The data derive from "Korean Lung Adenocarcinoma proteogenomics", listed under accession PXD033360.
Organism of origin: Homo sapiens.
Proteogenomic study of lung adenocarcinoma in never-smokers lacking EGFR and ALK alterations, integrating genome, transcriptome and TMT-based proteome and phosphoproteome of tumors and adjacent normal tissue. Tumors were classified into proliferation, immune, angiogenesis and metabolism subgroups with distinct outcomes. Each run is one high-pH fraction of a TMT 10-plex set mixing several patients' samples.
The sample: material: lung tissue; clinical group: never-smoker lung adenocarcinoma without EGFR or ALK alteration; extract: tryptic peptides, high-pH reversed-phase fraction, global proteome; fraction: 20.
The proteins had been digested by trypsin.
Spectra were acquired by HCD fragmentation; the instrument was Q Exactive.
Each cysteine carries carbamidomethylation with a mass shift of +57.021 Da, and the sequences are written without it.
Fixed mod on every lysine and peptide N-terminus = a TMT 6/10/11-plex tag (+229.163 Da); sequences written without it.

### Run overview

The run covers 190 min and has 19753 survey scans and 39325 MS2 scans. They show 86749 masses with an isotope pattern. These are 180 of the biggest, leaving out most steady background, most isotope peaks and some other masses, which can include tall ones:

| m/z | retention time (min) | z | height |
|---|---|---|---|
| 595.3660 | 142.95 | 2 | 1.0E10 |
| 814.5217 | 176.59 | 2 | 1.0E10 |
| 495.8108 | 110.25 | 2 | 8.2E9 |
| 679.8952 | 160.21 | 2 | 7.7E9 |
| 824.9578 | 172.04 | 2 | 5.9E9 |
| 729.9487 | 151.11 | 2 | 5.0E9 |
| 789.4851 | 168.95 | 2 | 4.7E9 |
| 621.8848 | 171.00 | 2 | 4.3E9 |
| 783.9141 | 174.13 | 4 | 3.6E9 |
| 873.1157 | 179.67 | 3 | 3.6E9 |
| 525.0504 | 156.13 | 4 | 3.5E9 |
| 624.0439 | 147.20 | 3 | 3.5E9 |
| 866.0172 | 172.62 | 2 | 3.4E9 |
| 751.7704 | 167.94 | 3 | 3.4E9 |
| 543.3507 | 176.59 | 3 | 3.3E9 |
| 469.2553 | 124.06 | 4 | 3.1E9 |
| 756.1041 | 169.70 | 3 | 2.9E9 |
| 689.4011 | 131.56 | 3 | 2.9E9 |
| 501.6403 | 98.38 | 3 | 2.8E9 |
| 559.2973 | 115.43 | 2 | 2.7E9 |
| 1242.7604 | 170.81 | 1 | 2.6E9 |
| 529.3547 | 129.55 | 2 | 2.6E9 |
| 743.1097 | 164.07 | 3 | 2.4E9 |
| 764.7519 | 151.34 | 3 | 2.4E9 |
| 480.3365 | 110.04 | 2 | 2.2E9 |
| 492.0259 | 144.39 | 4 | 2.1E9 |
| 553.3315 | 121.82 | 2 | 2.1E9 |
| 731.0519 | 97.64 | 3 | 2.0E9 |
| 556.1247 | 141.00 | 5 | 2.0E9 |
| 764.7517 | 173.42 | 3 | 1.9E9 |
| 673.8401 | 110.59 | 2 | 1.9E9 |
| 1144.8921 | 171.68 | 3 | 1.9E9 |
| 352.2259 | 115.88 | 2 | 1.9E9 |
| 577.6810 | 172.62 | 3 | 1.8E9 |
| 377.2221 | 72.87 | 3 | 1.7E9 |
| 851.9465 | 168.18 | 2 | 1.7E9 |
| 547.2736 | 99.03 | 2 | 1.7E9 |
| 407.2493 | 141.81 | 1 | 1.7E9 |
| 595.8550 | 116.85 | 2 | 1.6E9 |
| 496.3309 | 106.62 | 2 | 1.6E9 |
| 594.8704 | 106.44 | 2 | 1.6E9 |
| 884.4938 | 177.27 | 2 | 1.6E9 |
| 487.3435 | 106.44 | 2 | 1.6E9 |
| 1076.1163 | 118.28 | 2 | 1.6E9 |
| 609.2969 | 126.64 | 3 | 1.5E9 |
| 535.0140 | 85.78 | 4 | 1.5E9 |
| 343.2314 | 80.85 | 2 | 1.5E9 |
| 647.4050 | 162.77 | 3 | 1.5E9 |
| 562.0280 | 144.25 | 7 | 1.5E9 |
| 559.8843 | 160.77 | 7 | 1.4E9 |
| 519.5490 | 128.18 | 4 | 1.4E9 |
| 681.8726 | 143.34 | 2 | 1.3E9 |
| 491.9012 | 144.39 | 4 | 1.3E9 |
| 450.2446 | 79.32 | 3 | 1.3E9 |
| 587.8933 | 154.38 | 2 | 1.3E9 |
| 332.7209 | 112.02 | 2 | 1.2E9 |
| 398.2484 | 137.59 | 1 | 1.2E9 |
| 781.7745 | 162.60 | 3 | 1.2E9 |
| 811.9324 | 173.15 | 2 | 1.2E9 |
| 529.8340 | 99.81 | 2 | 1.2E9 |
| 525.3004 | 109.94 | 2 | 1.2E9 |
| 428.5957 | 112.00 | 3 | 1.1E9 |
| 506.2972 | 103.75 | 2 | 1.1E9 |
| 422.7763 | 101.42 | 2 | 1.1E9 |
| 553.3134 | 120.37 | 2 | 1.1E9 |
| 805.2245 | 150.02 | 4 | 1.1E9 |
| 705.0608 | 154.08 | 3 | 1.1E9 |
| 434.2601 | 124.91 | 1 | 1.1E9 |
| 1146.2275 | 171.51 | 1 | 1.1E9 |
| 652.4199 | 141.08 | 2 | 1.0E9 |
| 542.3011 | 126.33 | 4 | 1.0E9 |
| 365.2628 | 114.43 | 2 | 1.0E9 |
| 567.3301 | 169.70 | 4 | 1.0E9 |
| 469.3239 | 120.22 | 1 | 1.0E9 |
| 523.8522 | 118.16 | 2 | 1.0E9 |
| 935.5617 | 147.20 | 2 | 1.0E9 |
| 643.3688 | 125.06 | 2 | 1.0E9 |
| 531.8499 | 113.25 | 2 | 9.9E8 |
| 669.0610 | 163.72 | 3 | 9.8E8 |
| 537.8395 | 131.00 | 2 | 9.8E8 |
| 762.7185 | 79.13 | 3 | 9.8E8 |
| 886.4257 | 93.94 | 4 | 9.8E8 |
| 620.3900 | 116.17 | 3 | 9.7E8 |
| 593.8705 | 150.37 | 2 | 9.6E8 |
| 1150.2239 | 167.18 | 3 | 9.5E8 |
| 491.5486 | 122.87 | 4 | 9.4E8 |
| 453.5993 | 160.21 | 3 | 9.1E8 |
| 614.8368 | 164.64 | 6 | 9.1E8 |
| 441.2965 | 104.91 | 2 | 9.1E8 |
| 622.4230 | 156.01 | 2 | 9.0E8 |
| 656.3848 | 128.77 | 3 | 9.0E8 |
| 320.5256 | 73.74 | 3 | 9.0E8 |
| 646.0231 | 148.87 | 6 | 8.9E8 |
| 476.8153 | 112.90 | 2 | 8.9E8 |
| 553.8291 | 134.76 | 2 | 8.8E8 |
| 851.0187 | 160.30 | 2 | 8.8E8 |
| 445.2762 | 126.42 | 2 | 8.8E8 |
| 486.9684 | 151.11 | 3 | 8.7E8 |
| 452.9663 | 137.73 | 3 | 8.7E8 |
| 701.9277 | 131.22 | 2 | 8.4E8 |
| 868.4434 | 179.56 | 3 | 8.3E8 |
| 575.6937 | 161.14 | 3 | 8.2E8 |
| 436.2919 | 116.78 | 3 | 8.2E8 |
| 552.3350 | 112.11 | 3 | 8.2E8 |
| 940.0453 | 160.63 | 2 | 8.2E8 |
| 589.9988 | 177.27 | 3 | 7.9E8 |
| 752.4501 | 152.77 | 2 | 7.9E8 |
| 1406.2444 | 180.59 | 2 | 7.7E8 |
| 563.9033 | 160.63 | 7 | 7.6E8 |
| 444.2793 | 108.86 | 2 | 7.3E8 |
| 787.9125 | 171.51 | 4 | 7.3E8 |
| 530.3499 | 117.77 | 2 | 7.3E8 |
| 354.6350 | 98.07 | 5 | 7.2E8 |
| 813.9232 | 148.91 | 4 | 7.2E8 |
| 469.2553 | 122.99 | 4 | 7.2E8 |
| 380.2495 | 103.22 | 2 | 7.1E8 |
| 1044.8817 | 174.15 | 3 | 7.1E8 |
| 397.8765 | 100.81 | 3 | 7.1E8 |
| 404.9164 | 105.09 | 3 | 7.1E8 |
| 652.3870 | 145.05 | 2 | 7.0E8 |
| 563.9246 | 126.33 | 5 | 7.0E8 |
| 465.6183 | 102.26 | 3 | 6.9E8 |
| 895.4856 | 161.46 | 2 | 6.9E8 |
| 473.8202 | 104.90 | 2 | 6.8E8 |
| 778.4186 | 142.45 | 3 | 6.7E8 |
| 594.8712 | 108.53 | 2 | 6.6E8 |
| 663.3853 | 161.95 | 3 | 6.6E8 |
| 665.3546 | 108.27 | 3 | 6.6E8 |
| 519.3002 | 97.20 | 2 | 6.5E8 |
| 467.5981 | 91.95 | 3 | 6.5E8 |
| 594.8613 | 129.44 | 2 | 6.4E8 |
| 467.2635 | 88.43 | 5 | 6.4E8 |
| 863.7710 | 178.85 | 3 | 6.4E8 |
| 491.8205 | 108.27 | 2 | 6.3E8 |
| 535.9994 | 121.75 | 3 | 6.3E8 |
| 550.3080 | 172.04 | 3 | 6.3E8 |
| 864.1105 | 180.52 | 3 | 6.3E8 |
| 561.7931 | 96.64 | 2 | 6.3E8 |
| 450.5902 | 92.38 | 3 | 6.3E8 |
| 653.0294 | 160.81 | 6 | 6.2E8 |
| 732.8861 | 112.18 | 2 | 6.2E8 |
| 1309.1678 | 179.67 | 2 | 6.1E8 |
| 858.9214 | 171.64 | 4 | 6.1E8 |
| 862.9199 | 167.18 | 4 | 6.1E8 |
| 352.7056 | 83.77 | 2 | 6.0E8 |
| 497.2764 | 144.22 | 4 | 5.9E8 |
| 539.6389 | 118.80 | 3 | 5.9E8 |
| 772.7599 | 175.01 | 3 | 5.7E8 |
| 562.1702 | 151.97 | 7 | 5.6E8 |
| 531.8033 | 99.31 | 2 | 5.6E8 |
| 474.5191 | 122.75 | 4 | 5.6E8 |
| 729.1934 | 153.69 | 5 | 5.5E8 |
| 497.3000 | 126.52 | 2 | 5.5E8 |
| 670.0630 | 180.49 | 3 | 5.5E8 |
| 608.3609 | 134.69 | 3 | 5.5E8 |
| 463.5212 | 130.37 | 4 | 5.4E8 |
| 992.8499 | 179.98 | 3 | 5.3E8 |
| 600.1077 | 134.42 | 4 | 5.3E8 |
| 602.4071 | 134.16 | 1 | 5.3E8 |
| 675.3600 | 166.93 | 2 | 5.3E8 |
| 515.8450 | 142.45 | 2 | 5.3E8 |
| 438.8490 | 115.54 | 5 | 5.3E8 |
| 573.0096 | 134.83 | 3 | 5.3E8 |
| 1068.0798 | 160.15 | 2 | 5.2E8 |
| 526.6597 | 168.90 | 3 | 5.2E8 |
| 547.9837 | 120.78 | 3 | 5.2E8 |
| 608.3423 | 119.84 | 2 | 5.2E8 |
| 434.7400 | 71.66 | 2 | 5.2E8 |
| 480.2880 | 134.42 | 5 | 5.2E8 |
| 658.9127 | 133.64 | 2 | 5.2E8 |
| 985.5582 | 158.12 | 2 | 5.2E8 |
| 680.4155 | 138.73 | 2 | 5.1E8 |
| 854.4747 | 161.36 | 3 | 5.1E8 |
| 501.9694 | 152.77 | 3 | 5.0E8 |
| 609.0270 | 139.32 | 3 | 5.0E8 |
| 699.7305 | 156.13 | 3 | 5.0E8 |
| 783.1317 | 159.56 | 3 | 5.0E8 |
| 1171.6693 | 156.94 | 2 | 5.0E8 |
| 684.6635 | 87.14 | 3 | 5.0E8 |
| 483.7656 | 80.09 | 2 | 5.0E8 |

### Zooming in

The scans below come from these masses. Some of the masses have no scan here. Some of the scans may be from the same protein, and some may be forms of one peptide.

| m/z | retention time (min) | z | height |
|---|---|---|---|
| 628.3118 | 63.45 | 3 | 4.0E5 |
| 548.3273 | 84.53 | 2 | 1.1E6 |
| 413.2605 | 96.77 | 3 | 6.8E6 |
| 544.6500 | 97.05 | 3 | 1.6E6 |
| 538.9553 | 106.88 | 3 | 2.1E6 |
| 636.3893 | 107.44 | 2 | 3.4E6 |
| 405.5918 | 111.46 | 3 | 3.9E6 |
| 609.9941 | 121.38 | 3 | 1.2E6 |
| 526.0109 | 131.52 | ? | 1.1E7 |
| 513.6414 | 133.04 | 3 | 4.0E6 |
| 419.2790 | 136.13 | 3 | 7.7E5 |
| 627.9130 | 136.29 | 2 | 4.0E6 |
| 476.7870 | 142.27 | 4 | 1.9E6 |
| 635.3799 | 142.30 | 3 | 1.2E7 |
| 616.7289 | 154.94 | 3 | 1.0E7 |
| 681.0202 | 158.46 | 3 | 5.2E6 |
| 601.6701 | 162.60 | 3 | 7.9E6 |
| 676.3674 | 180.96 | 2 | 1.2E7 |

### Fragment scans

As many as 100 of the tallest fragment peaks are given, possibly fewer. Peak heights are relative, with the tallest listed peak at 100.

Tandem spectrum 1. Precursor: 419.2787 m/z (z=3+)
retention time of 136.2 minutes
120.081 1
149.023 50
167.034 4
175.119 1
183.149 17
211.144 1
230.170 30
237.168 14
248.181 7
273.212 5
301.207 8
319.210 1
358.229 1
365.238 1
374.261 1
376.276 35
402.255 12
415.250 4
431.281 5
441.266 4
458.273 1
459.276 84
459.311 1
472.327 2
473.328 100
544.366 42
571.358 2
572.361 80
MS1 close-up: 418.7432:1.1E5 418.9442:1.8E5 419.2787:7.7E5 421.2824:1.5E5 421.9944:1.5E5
Fragment annotation: 473.328 = y2; 459.276 = b3; 572.361 = b4; 544.366 = a4; 376.276 = y1; 230.170 = whole tag; 183.149 = int(IP-CO); 237.168 = y2++; 402.255 = b2; 301.207 = b1; 273.212 = a1; 431.281 = a3; 441.266 = b3-H2O; 211.144 = int(IP); 374.261 = a2
Candidate: ATGIPLPK isolated at M+1 [secure]
Protein: Hemicentin-1 (HMCN1, Q96RW7)

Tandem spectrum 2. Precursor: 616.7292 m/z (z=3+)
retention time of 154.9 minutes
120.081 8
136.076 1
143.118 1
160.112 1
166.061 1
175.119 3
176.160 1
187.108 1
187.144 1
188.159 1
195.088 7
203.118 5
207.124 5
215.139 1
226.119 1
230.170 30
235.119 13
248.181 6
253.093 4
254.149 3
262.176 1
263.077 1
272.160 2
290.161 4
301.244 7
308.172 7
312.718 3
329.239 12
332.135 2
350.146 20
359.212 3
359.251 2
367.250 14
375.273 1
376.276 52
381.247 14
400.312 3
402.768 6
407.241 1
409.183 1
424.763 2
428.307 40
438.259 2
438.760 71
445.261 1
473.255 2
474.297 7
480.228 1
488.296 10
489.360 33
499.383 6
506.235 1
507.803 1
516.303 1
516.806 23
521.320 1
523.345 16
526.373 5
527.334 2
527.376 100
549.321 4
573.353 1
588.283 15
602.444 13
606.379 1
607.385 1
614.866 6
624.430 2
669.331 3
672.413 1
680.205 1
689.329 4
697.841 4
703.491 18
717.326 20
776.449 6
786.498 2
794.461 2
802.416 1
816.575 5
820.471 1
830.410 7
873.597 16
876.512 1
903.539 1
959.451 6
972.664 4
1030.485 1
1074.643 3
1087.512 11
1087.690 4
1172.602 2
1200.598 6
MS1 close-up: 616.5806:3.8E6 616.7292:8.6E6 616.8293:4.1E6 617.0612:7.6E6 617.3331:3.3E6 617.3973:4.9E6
Fragment annotation: 527.376 = b3; 438.760 = b6++; 376.276 = y1; 428.307 = b2; 489.360 = y2; 230.170 = whole tag; 516.806 = b8++; 350.146 = int(PHD); 703.491 = y4; 873.597 = y6; 381.247 = b5++; 602.444 = y3; 235.119 = int(PH); 329.239 = b1; 488.296 = b7++; 474.297 = y11+++; 301.244 = a1; 614.866 = b10-H2O++; 499.383 = a3; 207.124 = int(PH-CO); 816.575 = y5; 1087.690 = y8; 253.093 = int(HD); 972.664 = y7; 254.149 = int(GLT-H2O); 400.312 = a2; 624.430 = b4; 272.160 = int(GLT); 359.251 = y1-NH3; 506.235 = int(PHDVG); 876.512 = b6; 409.183 = int(HDVG); 187.144 = int(LT-CO); 573.353 = b9++; 507.803 = b8-H2O++; 215.139 = int(LT)
Candidate: VVVPHDVGLTILK [secure]
Protein: Heat shock 70 kDa protein 12B (HSPA12B, Q96MM6)

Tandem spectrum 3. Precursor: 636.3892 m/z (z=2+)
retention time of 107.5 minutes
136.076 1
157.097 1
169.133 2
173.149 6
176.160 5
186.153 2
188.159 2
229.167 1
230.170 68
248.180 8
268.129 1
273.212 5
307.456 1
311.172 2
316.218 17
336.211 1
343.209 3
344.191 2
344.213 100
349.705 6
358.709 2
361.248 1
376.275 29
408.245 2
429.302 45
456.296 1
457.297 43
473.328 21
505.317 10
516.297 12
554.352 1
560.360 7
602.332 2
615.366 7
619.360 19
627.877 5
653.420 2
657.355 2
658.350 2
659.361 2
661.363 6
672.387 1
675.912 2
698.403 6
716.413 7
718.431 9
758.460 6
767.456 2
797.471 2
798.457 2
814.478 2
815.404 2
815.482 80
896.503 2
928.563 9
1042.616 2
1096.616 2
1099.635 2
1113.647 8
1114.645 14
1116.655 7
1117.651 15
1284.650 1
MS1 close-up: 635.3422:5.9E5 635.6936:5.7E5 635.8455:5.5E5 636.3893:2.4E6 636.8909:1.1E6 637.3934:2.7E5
Fragment annotation: 344.213 = b1; 815.482 = y5; 230.170 = whole tag; 429.302 = a2; 457.297 = b2; 376.275 = y1; 619.360 = y3; 316.218 = a1; 505.317 = y2; 718.431 = y4; 928.563 = y6; 627.877 = prec-NH3++; 896.503 = b6; 767.456 = b5; 311.172 = int(PVN); 408.245 = y5++; 798.457 = y5-NH3; 797.471 = y5-H2O; 602.332 = y3-NH3; 653.420 = b4; 554.352 = b3
Candidate: NIPVNEK [secure]
Protein: Histone deacetylase complex subunit SAP30L (SAP30L, Q9HAJ7)

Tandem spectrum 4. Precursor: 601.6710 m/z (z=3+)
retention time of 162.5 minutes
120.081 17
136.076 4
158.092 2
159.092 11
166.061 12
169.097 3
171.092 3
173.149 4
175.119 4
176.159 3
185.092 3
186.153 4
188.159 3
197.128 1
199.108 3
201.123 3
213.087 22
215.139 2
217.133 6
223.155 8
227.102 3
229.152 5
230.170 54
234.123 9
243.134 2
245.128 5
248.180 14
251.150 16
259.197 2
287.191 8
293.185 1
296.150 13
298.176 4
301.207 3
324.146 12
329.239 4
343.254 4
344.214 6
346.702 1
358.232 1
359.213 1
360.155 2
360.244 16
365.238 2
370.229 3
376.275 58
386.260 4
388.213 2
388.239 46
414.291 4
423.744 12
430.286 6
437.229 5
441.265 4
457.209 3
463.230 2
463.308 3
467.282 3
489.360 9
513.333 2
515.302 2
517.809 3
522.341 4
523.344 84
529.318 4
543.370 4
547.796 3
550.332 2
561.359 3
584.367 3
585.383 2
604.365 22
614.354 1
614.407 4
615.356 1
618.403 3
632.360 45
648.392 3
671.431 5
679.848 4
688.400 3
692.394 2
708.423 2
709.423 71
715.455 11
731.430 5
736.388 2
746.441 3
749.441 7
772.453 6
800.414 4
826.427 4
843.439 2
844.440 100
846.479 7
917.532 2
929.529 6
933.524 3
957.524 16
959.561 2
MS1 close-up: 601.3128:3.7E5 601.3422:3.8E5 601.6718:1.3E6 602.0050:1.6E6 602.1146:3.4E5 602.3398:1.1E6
Fragment annotation: 844.440 = b6; 523.344 = y2; 709.423 = y3; 376.275 = y1; 230.170 = whole tag; 388.239 = b2; 632.360 = b4; 604.365 = a4; 213.087 = int(PD); 120.081 = Imm-F; 251.150 = int(IH); 957.524 = b7; 360.244 = a2; 296.150 = int(HW-CO); 324.146 = int(HW); 423.744 = y4++; 159.092 = Imm-W; 223.155 = int(IH-CO); 287.191 = b1; 846.479 = y4; 929.529 = a7; 217.133 = int(PF-CO); 437.229 = int(IHW); 245.128 = int(PF); 826.427 = b6-H2O; 370.229 = b2-H2O; 185.092 = int(PD-CO); 547.796 = b8++; 457.209 = int(PFPD); 199.108 = int(TP); 467.282 = b3-H2O; 360.155 = int(FPD); 259.197 = a1; 692.394 = y3-NH3; 463.230 = int(PDIH); 959.561 = y5; 346.702 = y3-NH3++; 614.354 = b4-H2O
Candidate: GTPFPDIHWFK [secure]
Protein: Hemicentin-1 (HMCN1, Q96RW7)

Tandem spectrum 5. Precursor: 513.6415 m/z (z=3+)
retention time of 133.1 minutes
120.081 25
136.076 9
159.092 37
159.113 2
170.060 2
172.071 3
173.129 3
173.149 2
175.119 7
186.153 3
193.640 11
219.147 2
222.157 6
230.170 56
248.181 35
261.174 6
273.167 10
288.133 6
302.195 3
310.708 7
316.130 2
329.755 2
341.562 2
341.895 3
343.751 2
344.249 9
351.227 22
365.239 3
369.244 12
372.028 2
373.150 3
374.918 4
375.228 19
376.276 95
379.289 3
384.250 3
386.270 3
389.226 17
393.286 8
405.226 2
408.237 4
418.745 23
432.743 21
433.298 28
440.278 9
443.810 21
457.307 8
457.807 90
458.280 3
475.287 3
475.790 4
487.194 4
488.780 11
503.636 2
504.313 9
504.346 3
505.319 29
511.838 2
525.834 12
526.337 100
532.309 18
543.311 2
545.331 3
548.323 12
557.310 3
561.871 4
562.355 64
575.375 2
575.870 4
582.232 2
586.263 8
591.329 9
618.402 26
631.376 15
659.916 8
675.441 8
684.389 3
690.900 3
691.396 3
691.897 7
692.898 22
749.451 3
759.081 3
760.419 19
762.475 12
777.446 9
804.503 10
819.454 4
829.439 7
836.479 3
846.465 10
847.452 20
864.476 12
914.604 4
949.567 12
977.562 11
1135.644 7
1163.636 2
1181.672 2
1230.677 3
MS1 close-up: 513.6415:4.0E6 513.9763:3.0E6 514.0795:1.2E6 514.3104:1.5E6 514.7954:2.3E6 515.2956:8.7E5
Fragment annotation: 376.276 = y1; 562.355 = y2; 230.170 = whole tag; 159.092 = Imm-W; 432.743 = b5++; 847.452 = b5-NH3; 760.419 = b4-NH3; 532.309 = b2-NH3; 389.226 = b4++; 631.376 = b3-NH3; 949.567 = a6; 762.475 = y4; 864.476 = b5; 193.640 = b1++; 977.562 = b6; 846.465 = b5-H2O; 273.167 = y2-NH3++; 777.446 = b4; 136.076 = Imm-Y; 675.441 = y3; 1135.644 = y7-H2O; 386.270 = b1; 836.479 = a5; 749.451 = a4; 545.331 = y2-NH3; 1163.636 = b7
Candidate: RYVESLWK [secure]
Protein: Cytosolic phospholipase A2 (PLA2G4A, P47712)

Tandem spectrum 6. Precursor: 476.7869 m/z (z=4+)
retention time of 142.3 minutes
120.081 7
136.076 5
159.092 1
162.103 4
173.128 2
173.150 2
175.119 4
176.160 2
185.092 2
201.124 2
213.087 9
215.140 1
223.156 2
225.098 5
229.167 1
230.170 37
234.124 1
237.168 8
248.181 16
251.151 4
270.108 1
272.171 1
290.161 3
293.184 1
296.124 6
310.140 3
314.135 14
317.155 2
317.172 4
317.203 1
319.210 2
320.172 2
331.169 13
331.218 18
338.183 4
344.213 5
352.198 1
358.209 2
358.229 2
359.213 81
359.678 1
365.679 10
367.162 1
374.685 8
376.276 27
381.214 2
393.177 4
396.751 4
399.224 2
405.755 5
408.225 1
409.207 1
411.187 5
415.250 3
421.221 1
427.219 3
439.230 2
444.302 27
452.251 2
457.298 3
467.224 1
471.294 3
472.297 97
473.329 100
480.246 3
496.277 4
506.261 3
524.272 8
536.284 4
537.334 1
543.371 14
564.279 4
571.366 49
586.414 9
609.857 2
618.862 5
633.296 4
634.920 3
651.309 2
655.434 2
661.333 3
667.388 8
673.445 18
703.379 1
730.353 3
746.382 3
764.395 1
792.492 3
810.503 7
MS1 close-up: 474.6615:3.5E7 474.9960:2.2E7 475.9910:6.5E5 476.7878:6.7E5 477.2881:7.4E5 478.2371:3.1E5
Fragment annotation: 473.329 = y2; 472.297 = b2; 359.213 = b1; 571.366 = b3; 230.170 = whole tag; 444.302 = a2; 376.276 = y1; 331.218 = a1; 673.445 = y4; 543.371 = a3; 314.135 = int(PDT); 213.087 = int(PD); 586.414 = y3; 524.272 = int(PPDTL); 237.168 = y2++; 667.388 = y10++; 810.503 = y5; 296.124 = int(PDT-H2O); 225.098 = int(HS); 405.755 = y5++; 411.187 = int(PPDT); 618.862 = y9++; 396.751 = y5-H2O++; 338.183 = int(LHS); 564.279 = int(PDTLH); 251.151 = int(LH); 310.140 = int(PPD); 427.219 = int(PDTL); 792.492 = y5-H2O; 661.333 = int(PPDTLH); 609.857 = y9-H2O++; 173.128 = int(SL-CO); 223.156 = int(LH-CO); 439.230 = int(TLHS); 201.124 = int(SL); 655.434 = y4-H2O; 185.092 = int(PD-CO); 320.172 = int(LHS-H2O); 651.309 = int(PDTLHS); 409.207 = int(VPPD); 467.224 = int(DTLH); 215.140 = int(TL); 352.198 = int(TLH)
Candidate: ELVPPDTLHSLPK [secure]
Protein: Rho guanine nucleotide exchange factor 1 (ARHGEF1, Q92888)

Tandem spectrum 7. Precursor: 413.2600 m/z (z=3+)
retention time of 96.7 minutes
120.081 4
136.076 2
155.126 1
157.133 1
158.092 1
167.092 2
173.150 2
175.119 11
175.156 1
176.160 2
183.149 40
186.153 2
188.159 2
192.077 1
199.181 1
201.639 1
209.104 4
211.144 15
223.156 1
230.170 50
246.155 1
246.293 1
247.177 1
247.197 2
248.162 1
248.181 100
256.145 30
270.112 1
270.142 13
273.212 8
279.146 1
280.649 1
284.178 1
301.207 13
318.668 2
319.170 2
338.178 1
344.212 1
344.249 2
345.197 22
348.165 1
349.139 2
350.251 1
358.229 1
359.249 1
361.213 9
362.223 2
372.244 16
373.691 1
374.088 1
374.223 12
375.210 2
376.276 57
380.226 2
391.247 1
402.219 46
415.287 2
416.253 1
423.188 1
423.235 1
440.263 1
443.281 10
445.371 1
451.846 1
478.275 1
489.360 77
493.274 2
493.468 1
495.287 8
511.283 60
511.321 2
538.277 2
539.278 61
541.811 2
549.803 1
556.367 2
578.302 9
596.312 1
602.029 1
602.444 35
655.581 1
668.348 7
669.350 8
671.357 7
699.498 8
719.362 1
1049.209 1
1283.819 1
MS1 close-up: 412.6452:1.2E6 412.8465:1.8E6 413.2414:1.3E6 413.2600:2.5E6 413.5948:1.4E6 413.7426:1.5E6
Fragment annotation: 489.360 = y2; 539.278 = b3; 511.283 = a3; 376.276 = y1; 230.170 = whole tag; 402.219 = b2; 183.149 = int(PL-CO); 602.444 = y3; 345.197 = b1; 211.144 = int(PL); 270.142 = b3++; 374.223 = a2; 699.498 = y4; 318.668 = b4++; 375.210 = b5++; 350.251 = y4++; 359.249 = y1-NH3
Candidate: DGHPLLK [uncertain]; alternatively DGHPLIK [uncertain]
Leucine and isoleucine cannot be told apart here.
Protein: Hemicentin-1 (HMCN1, Q96RW7)

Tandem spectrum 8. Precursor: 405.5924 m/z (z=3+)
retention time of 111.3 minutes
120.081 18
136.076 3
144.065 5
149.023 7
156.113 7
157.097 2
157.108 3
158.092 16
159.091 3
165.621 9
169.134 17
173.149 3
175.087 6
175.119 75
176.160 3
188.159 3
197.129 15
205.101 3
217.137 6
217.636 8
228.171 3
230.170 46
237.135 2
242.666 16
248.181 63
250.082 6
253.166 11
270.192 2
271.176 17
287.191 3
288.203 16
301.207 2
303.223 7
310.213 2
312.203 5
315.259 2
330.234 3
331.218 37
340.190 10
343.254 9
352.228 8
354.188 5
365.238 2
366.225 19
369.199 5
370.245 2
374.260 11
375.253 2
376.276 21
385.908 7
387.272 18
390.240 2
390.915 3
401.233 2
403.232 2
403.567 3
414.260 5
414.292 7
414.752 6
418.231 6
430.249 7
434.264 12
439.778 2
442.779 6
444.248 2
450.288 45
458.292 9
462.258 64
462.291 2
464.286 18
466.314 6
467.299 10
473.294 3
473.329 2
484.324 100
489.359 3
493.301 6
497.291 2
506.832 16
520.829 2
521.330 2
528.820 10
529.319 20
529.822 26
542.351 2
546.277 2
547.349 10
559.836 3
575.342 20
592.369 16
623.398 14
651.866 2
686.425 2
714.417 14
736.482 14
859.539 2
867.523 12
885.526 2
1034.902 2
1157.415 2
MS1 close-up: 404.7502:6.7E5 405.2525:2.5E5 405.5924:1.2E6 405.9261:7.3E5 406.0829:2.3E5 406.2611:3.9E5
Fragment annotation: 484.324 = y4; 175.119 = y1; 462.258 = b2; 230.170 = whole tag; 331.218 = b1; 575.342 = b3; 366.225 = b4++; 464.286 = b6++; 387.272 = y3; 271.176 = y2-NH3; 169.134 = int(PV-CO); 158.092 = y1-NH3; 288.203 = y2; 242.666 = y4++; 197.129 = int(PV); 714.417 = b4-NH3; 623.398 = y5-NH3; 736.482 = y6-NH3; 867.523 = y7-NH3; 434.264 = a2; 467.299 = y4-NH3; 547.349 = a3; 303.223 = a1; 414.752 = b5++; 442.779 = y7++; 466.314 = y4-H2O; 312.203 = y5-NH3++; 157.108 = y1-H2O; 401.233 = int(MLR); 370.245 = y3-NH3; 270.192 = y2-H2O; 310.213 = int(PVL); 444.248 = b2-H2O; 521.330 = b7++ isotope; 520.829 = b7++
Candidate: TMLRPVLR [secure]
Protein: Rho guanine nucleotide exchange factor 1 (ARHGEF1, Q92888)

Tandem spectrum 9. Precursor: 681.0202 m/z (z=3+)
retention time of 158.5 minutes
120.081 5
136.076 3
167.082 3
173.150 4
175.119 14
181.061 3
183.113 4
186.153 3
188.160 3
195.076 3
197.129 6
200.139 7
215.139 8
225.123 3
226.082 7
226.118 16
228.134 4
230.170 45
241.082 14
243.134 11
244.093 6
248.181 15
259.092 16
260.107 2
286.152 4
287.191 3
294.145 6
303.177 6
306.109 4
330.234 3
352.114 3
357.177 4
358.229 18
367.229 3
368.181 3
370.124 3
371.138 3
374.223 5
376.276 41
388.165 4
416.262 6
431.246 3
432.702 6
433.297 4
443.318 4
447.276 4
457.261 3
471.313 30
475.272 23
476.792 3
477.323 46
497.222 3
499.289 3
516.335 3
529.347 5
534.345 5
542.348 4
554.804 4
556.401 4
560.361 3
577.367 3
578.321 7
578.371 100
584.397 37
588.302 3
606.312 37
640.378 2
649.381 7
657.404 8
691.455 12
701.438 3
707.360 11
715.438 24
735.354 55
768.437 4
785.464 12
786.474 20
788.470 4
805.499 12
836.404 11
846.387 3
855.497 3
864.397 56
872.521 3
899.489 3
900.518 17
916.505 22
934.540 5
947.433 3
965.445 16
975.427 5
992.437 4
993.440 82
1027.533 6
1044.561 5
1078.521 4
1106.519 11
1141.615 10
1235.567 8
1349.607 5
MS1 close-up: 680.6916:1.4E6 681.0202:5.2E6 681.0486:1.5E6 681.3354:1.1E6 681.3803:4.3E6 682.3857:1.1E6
Fragment annotation: 578.371 = y3; 993.440 = b7; 864.397 = b6; 735.354 = b5; 477.323 = y2; 230.170 = whole tag; 376.276 = y1; 606.312 = b4; 475.272 = b3; 965.445 = a7; 259.092 = int(EE); 241.082 = int(EE-H2O); 805.499 = y5; 691.455 = y4; 707.360 = a5; 836.404 = a6; 243.134 = int(EL); 1106.519 = b8; 1235.567 = b9; 215.139 = int(IT); 226.082 = int(EN-H2O); 200.139 = int(NI-CO); 578.321 = a4; 197.129 = int(IT-H2O); 244.093 = int(EN); 1349.607 = b10; 374.223 = b2; 934.540 = y6; 975.427 = b7-H2O; 788.470 = y5-NH3; 357.177 = int(LEN); 447.276 = a3; 228.134 = int(NI); 560.361 = y3-H2O; 588.302 = b4-H2O; 457.261 = b3-H2O; 846.387 = b6-H2O; 287.191 = b1; 225.123 = int(EL-H2O)
Candidate: GSTMEEELENITTK isolated at M+1 [probable]
Protein: Cytosolic phospholipase A2 (PLA2G4A, P47712)

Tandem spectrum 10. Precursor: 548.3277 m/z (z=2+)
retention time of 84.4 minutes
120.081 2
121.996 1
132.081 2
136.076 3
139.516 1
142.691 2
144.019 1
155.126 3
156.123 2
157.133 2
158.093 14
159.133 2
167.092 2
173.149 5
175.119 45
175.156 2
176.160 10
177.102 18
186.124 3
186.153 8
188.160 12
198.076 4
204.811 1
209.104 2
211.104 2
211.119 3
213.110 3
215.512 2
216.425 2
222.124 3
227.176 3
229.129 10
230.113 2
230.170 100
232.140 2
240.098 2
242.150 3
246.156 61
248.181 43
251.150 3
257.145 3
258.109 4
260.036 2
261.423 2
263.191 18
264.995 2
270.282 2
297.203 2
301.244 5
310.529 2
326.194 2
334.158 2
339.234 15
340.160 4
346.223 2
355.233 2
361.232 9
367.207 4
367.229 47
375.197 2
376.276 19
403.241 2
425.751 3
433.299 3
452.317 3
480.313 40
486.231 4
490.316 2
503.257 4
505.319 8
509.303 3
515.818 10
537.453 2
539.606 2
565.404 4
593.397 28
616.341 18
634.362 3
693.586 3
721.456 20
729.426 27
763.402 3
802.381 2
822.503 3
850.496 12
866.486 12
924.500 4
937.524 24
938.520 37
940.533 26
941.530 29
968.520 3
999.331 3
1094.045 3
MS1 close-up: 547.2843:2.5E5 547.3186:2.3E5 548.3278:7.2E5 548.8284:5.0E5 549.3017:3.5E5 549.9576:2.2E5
Fragment annotation: 230.170 = whole tag; 246.156 = y2; 367.229 = b1; 175.119 = y1; 480.313 = b2; 593.397 = b3; 729.426 = y6; 721.456 = b4; 616.341 = y5; 339.234 = a1; 158.093 = y1-NH3; 850.496 = b5; 229.129 = y2-NH3; 361.232 = b4++; 565.404 = a3; 258.109 = int(QE); 486.231 = y4-NH3; 503.257 = y4; 822.503 = a5; 425.751 = b5++; 242.150 = int(LQ); 227.176 = int(LL); 452.317 = a2; 375.197 = y3; 230.113 = int(QE-CO); 355.233 = int(LLQ); 240.098 = int(QE-H2O)
Candidate: HLLQEAR [secure]
Protein: Protein transport protein Sec16A (SEC16A, O15027)

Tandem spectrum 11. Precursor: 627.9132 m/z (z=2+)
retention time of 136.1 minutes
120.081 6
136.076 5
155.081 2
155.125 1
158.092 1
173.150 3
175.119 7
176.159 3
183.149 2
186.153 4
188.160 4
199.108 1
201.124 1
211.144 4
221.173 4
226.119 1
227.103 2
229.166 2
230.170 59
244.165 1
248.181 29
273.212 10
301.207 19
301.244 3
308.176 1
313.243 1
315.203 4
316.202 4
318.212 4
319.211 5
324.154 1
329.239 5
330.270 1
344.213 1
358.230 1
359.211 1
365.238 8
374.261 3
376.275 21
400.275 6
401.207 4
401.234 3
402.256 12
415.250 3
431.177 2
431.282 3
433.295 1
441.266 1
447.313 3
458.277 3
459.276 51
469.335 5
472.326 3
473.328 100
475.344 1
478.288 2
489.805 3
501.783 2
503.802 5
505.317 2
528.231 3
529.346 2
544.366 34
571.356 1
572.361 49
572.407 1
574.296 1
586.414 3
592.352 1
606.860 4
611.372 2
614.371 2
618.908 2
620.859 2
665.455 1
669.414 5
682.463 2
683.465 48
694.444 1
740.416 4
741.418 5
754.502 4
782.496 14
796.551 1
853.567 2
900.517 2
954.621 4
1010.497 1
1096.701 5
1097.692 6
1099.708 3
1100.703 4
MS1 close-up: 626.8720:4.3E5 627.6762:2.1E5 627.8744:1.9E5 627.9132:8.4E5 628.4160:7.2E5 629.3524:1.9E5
Fragment annotation: 473.328 = y2; 230.170 = whole tag; 459.276 = b3; 572.361 = b4; 683.465 = y4; 544.366 = a4; 376.275 = y1; 301.207 = b1; 782.496 = b6; 402.256 = b2; 273.212 = a1; 669.414 = b5; 754.502 = a6; 211.144 = int(IP); 954.621 = y7; 586.414 = y3; 431.282 = a3; 374.261 = a2; 618.908 = prec-H2O++; 183.149 = int(IP-CO); 853.567 = y6; 441.266 = b3-H2O; 796.551 = y5; 665.455 = y4-H2O
Candidate: ATGIPLPK [secure]
Protein: Hemicentin-1 (HMCN1, Q96RW7)

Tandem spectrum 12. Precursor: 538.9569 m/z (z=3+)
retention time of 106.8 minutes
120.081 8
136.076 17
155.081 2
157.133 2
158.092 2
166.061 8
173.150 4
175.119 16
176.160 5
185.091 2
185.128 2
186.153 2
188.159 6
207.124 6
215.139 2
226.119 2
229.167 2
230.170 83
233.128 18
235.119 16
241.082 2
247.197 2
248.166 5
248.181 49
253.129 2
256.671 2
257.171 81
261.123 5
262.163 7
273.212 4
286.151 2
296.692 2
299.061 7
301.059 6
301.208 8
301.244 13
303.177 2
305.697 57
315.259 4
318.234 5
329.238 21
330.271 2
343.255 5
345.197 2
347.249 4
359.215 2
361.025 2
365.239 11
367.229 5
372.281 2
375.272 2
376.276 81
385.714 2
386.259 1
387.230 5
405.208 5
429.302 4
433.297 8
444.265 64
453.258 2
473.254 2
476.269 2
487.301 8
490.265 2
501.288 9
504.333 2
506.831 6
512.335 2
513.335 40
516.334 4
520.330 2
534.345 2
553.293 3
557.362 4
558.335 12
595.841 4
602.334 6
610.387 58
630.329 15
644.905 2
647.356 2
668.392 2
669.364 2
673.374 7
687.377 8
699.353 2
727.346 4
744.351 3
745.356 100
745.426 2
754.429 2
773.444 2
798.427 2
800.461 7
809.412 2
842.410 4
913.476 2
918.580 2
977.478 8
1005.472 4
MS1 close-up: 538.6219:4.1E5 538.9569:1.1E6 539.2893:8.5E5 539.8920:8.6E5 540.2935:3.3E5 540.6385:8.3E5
Fragment annotation: 745.356 = b5; 230.170 = whole tag; 376.276 = y1; 257.171 = y2++; 444.265 = b2; 610.387 = y3; 305.697 = y3++; 513.335 = y2; 329.238 = b1; 233.128 = int(PY-CO); 136.076 = Imm-Y; 235.119 = int(PH); 630.329 = b4; 301.244 = a1; 501.288 = b3; 977.478 = a7; 207.124 = int(PH-CO); 602.334 = a4; 387.230 = y4++; 261.123 = int(PY); 842.410 = b6; 1005.472 = b7; 727.346 = b5-H2O; 773.444 = y4
Candidate: VN[Deamidated]GEDPYPHK [secure]
Protein: Lysine--tRNA ligase (KARS1, Q15046)

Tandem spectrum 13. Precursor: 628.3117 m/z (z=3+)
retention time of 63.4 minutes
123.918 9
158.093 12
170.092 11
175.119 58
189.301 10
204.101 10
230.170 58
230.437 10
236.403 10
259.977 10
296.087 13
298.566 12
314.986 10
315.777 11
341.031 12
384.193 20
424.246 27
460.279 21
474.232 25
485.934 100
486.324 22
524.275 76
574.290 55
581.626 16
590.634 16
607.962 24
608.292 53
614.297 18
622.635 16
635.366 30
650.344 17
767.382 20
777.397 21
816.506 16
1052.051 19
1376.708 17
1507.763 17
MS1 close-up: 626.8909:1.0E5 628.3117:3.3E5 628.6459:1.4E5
Fragment annotation: nothing assigned
Candidate: unassigned

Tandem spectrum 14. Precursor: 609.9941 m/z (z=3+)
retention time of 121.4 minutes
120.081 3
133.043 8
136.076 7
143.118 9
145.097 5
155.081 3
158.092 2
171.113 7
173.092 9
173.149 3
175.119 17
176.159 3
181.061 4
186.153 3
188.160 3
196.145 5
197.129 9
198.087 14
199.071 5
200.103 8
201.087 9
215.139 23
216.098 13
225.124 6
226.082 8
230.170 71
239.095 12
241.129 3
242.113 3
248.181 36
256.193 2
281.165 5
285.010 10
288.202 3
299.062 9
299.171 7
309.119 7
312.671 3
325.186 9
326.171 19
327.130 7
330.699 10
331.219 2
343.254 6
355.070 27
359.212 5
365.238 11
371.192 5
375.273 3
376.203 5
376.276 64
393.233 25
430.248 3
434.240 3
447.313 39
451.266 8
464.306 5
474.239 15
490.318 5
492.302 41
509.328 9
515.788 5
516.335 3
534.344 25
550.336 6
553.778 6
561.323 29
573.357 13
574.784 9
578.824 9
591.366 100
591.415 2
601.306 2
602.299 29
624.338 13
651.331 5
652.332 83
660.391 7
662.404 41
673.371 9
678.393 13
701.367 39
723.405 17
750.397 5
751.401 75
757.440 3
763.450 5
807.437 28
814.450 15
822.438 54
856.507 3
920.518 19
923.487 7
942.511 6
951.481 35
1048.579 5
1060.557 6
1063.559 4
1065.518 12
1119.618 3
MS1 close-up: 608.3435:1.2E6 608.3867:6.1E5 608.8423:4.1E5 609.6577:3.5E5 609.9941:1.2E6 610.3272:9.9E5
Fragment annotation: 591.366 = y4; 652.332 = b3; 751.401 = b4; 230.170 = whole tag; 376.276 = y1; 822.438 = b5; 492.302 = b2; 662.404 = y5; 447.313 = y2; 951.481 = b6; 393.233 = b1; 534.344 = y3; 723.405 = a4; 198.087 = int(NT-H2O); 216.098 = int(NT); 573.357 = y4-H2O; 624.338 = a3; 1065.518 = b7; 365.238 = a1; 201.087 = int(AE); 173.092 = int(TA); 143.118 = int(VA-CO); 133.043 = Imm-C(cam); 171.113 = int(VA); 923.487 = a6; 136.076 = Imm-Y; 763.450 = y6; 145.097 = int(TA-CO); 464.306 = a2; 155.081 = int(TA-H2O); 430.248 = y7-H2O++; 516.335 = y3-H2O
Candidate: YVCVAENTAGSAK [secure]
Protein: Hemicentin-1 (HMCN1, Q96RW7)

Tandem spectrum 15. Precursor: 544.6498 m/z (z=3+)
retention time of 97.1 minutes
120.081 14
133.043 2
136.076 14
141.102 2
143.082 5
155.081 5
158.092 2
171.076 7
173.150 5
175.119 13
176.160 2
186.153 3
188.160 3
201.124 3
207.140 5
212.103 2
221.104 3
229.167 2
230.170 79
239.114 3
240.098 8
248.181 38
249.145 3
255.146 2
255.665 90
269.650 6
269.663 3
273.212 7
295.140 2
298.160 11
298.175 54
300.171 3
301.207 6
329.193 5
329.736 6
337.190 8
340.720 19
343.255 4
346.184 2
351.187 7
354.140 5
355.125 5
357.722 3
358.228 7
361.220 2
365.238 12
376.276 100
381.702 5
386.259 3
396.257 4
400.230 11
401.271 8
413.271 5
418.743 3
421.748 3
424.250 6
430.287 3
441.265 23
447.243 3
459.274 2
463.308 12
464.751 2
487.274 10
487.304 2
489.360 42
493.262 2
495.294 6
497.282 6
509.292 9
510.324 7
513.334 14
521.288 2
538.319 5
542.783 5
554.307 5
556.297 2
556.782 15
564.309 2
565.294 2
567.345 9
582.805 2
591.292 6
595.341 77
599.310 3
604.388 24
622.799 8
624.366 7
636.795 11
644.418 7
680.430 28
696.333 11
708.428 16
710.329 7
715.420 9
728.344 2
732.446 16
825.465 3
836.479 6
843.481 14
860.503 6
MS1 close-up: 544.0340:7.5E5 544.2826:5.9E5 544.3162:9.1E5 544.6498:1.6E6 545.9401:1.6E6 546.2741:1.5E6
Fragment annotation: nothing assigned
Candidate: unassigned

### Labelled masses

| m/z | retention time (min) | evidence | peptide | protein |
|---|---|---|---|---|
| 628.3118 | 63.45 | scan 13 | unlabelled | - |
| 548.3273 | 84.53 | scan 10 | HLLQEAR | SEC16A |
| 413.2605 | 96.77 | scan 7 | DGHPLLK (I or L uncertain) | HMCN1 |
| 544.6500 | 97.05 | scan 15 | unlabelled | - |
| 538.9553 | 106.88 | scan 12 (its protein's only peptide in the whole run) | VN[Deamidated]GEDPYPHK | KARS1 (rests on one peptide) |
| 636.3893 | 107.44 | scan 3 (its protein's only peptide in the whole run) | NIPVNEK | SAP30L (rests on one peptide) |
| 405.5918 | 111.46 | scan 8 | TMLRPVLR | ARHGEF1 |
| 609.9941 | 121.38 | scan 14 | YVCVAENTAGSAK | HMCN1 |
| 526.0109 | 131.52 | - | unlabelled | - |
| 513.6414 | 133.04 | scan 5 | RYVESLWK | PLA2G4A |
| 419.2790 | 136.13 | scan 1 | ATGIPLPK isolated at M+1 | HMCN1 |
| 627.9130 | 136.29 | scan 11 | ATGIPLPK | HMCN1 |
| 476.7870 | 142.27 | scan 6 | ELVPPDTLHSLPK | ARHGEF1 |
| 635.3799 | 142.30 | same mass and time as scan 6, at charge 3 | ELVPPDTLHSLPK | ARHGEF1 |
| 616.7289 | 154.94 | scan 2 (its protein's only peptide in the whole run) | VVVPHDVGLTILK | HSPA12B (rests on one peptide) |
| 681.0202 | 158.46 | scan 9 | GSTMEEELENITTK isolated at M+1 | PLA2G4A |
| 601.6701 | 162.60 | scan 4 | GTPFPDIHWFK | HMCN1 |
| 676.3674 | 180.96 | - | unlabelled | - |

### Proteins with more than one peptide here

- Scans 1, 4, 7, 11 and 14: 4 peptides of Hemicentin-1 (HMCN1, Q96RW7). These scans cover residues 1479-1489, 2140-2146, 2941-2953 and 4283-4290 of its 5635 residues.
- Scans 5 and 9: 2 peptides of Cytosolic phospholipase A2 (PLA2G4A, P47712). These scans cover residues 274-281 and 414-427 of its 749 residues.
- Scans 6 and 8: 2 peptides of Rho guanine nucleotide exchange factor 1 (ARHGEF1, Q92888). These scans cover residues 400-412 and 702-709 of its 912 residues.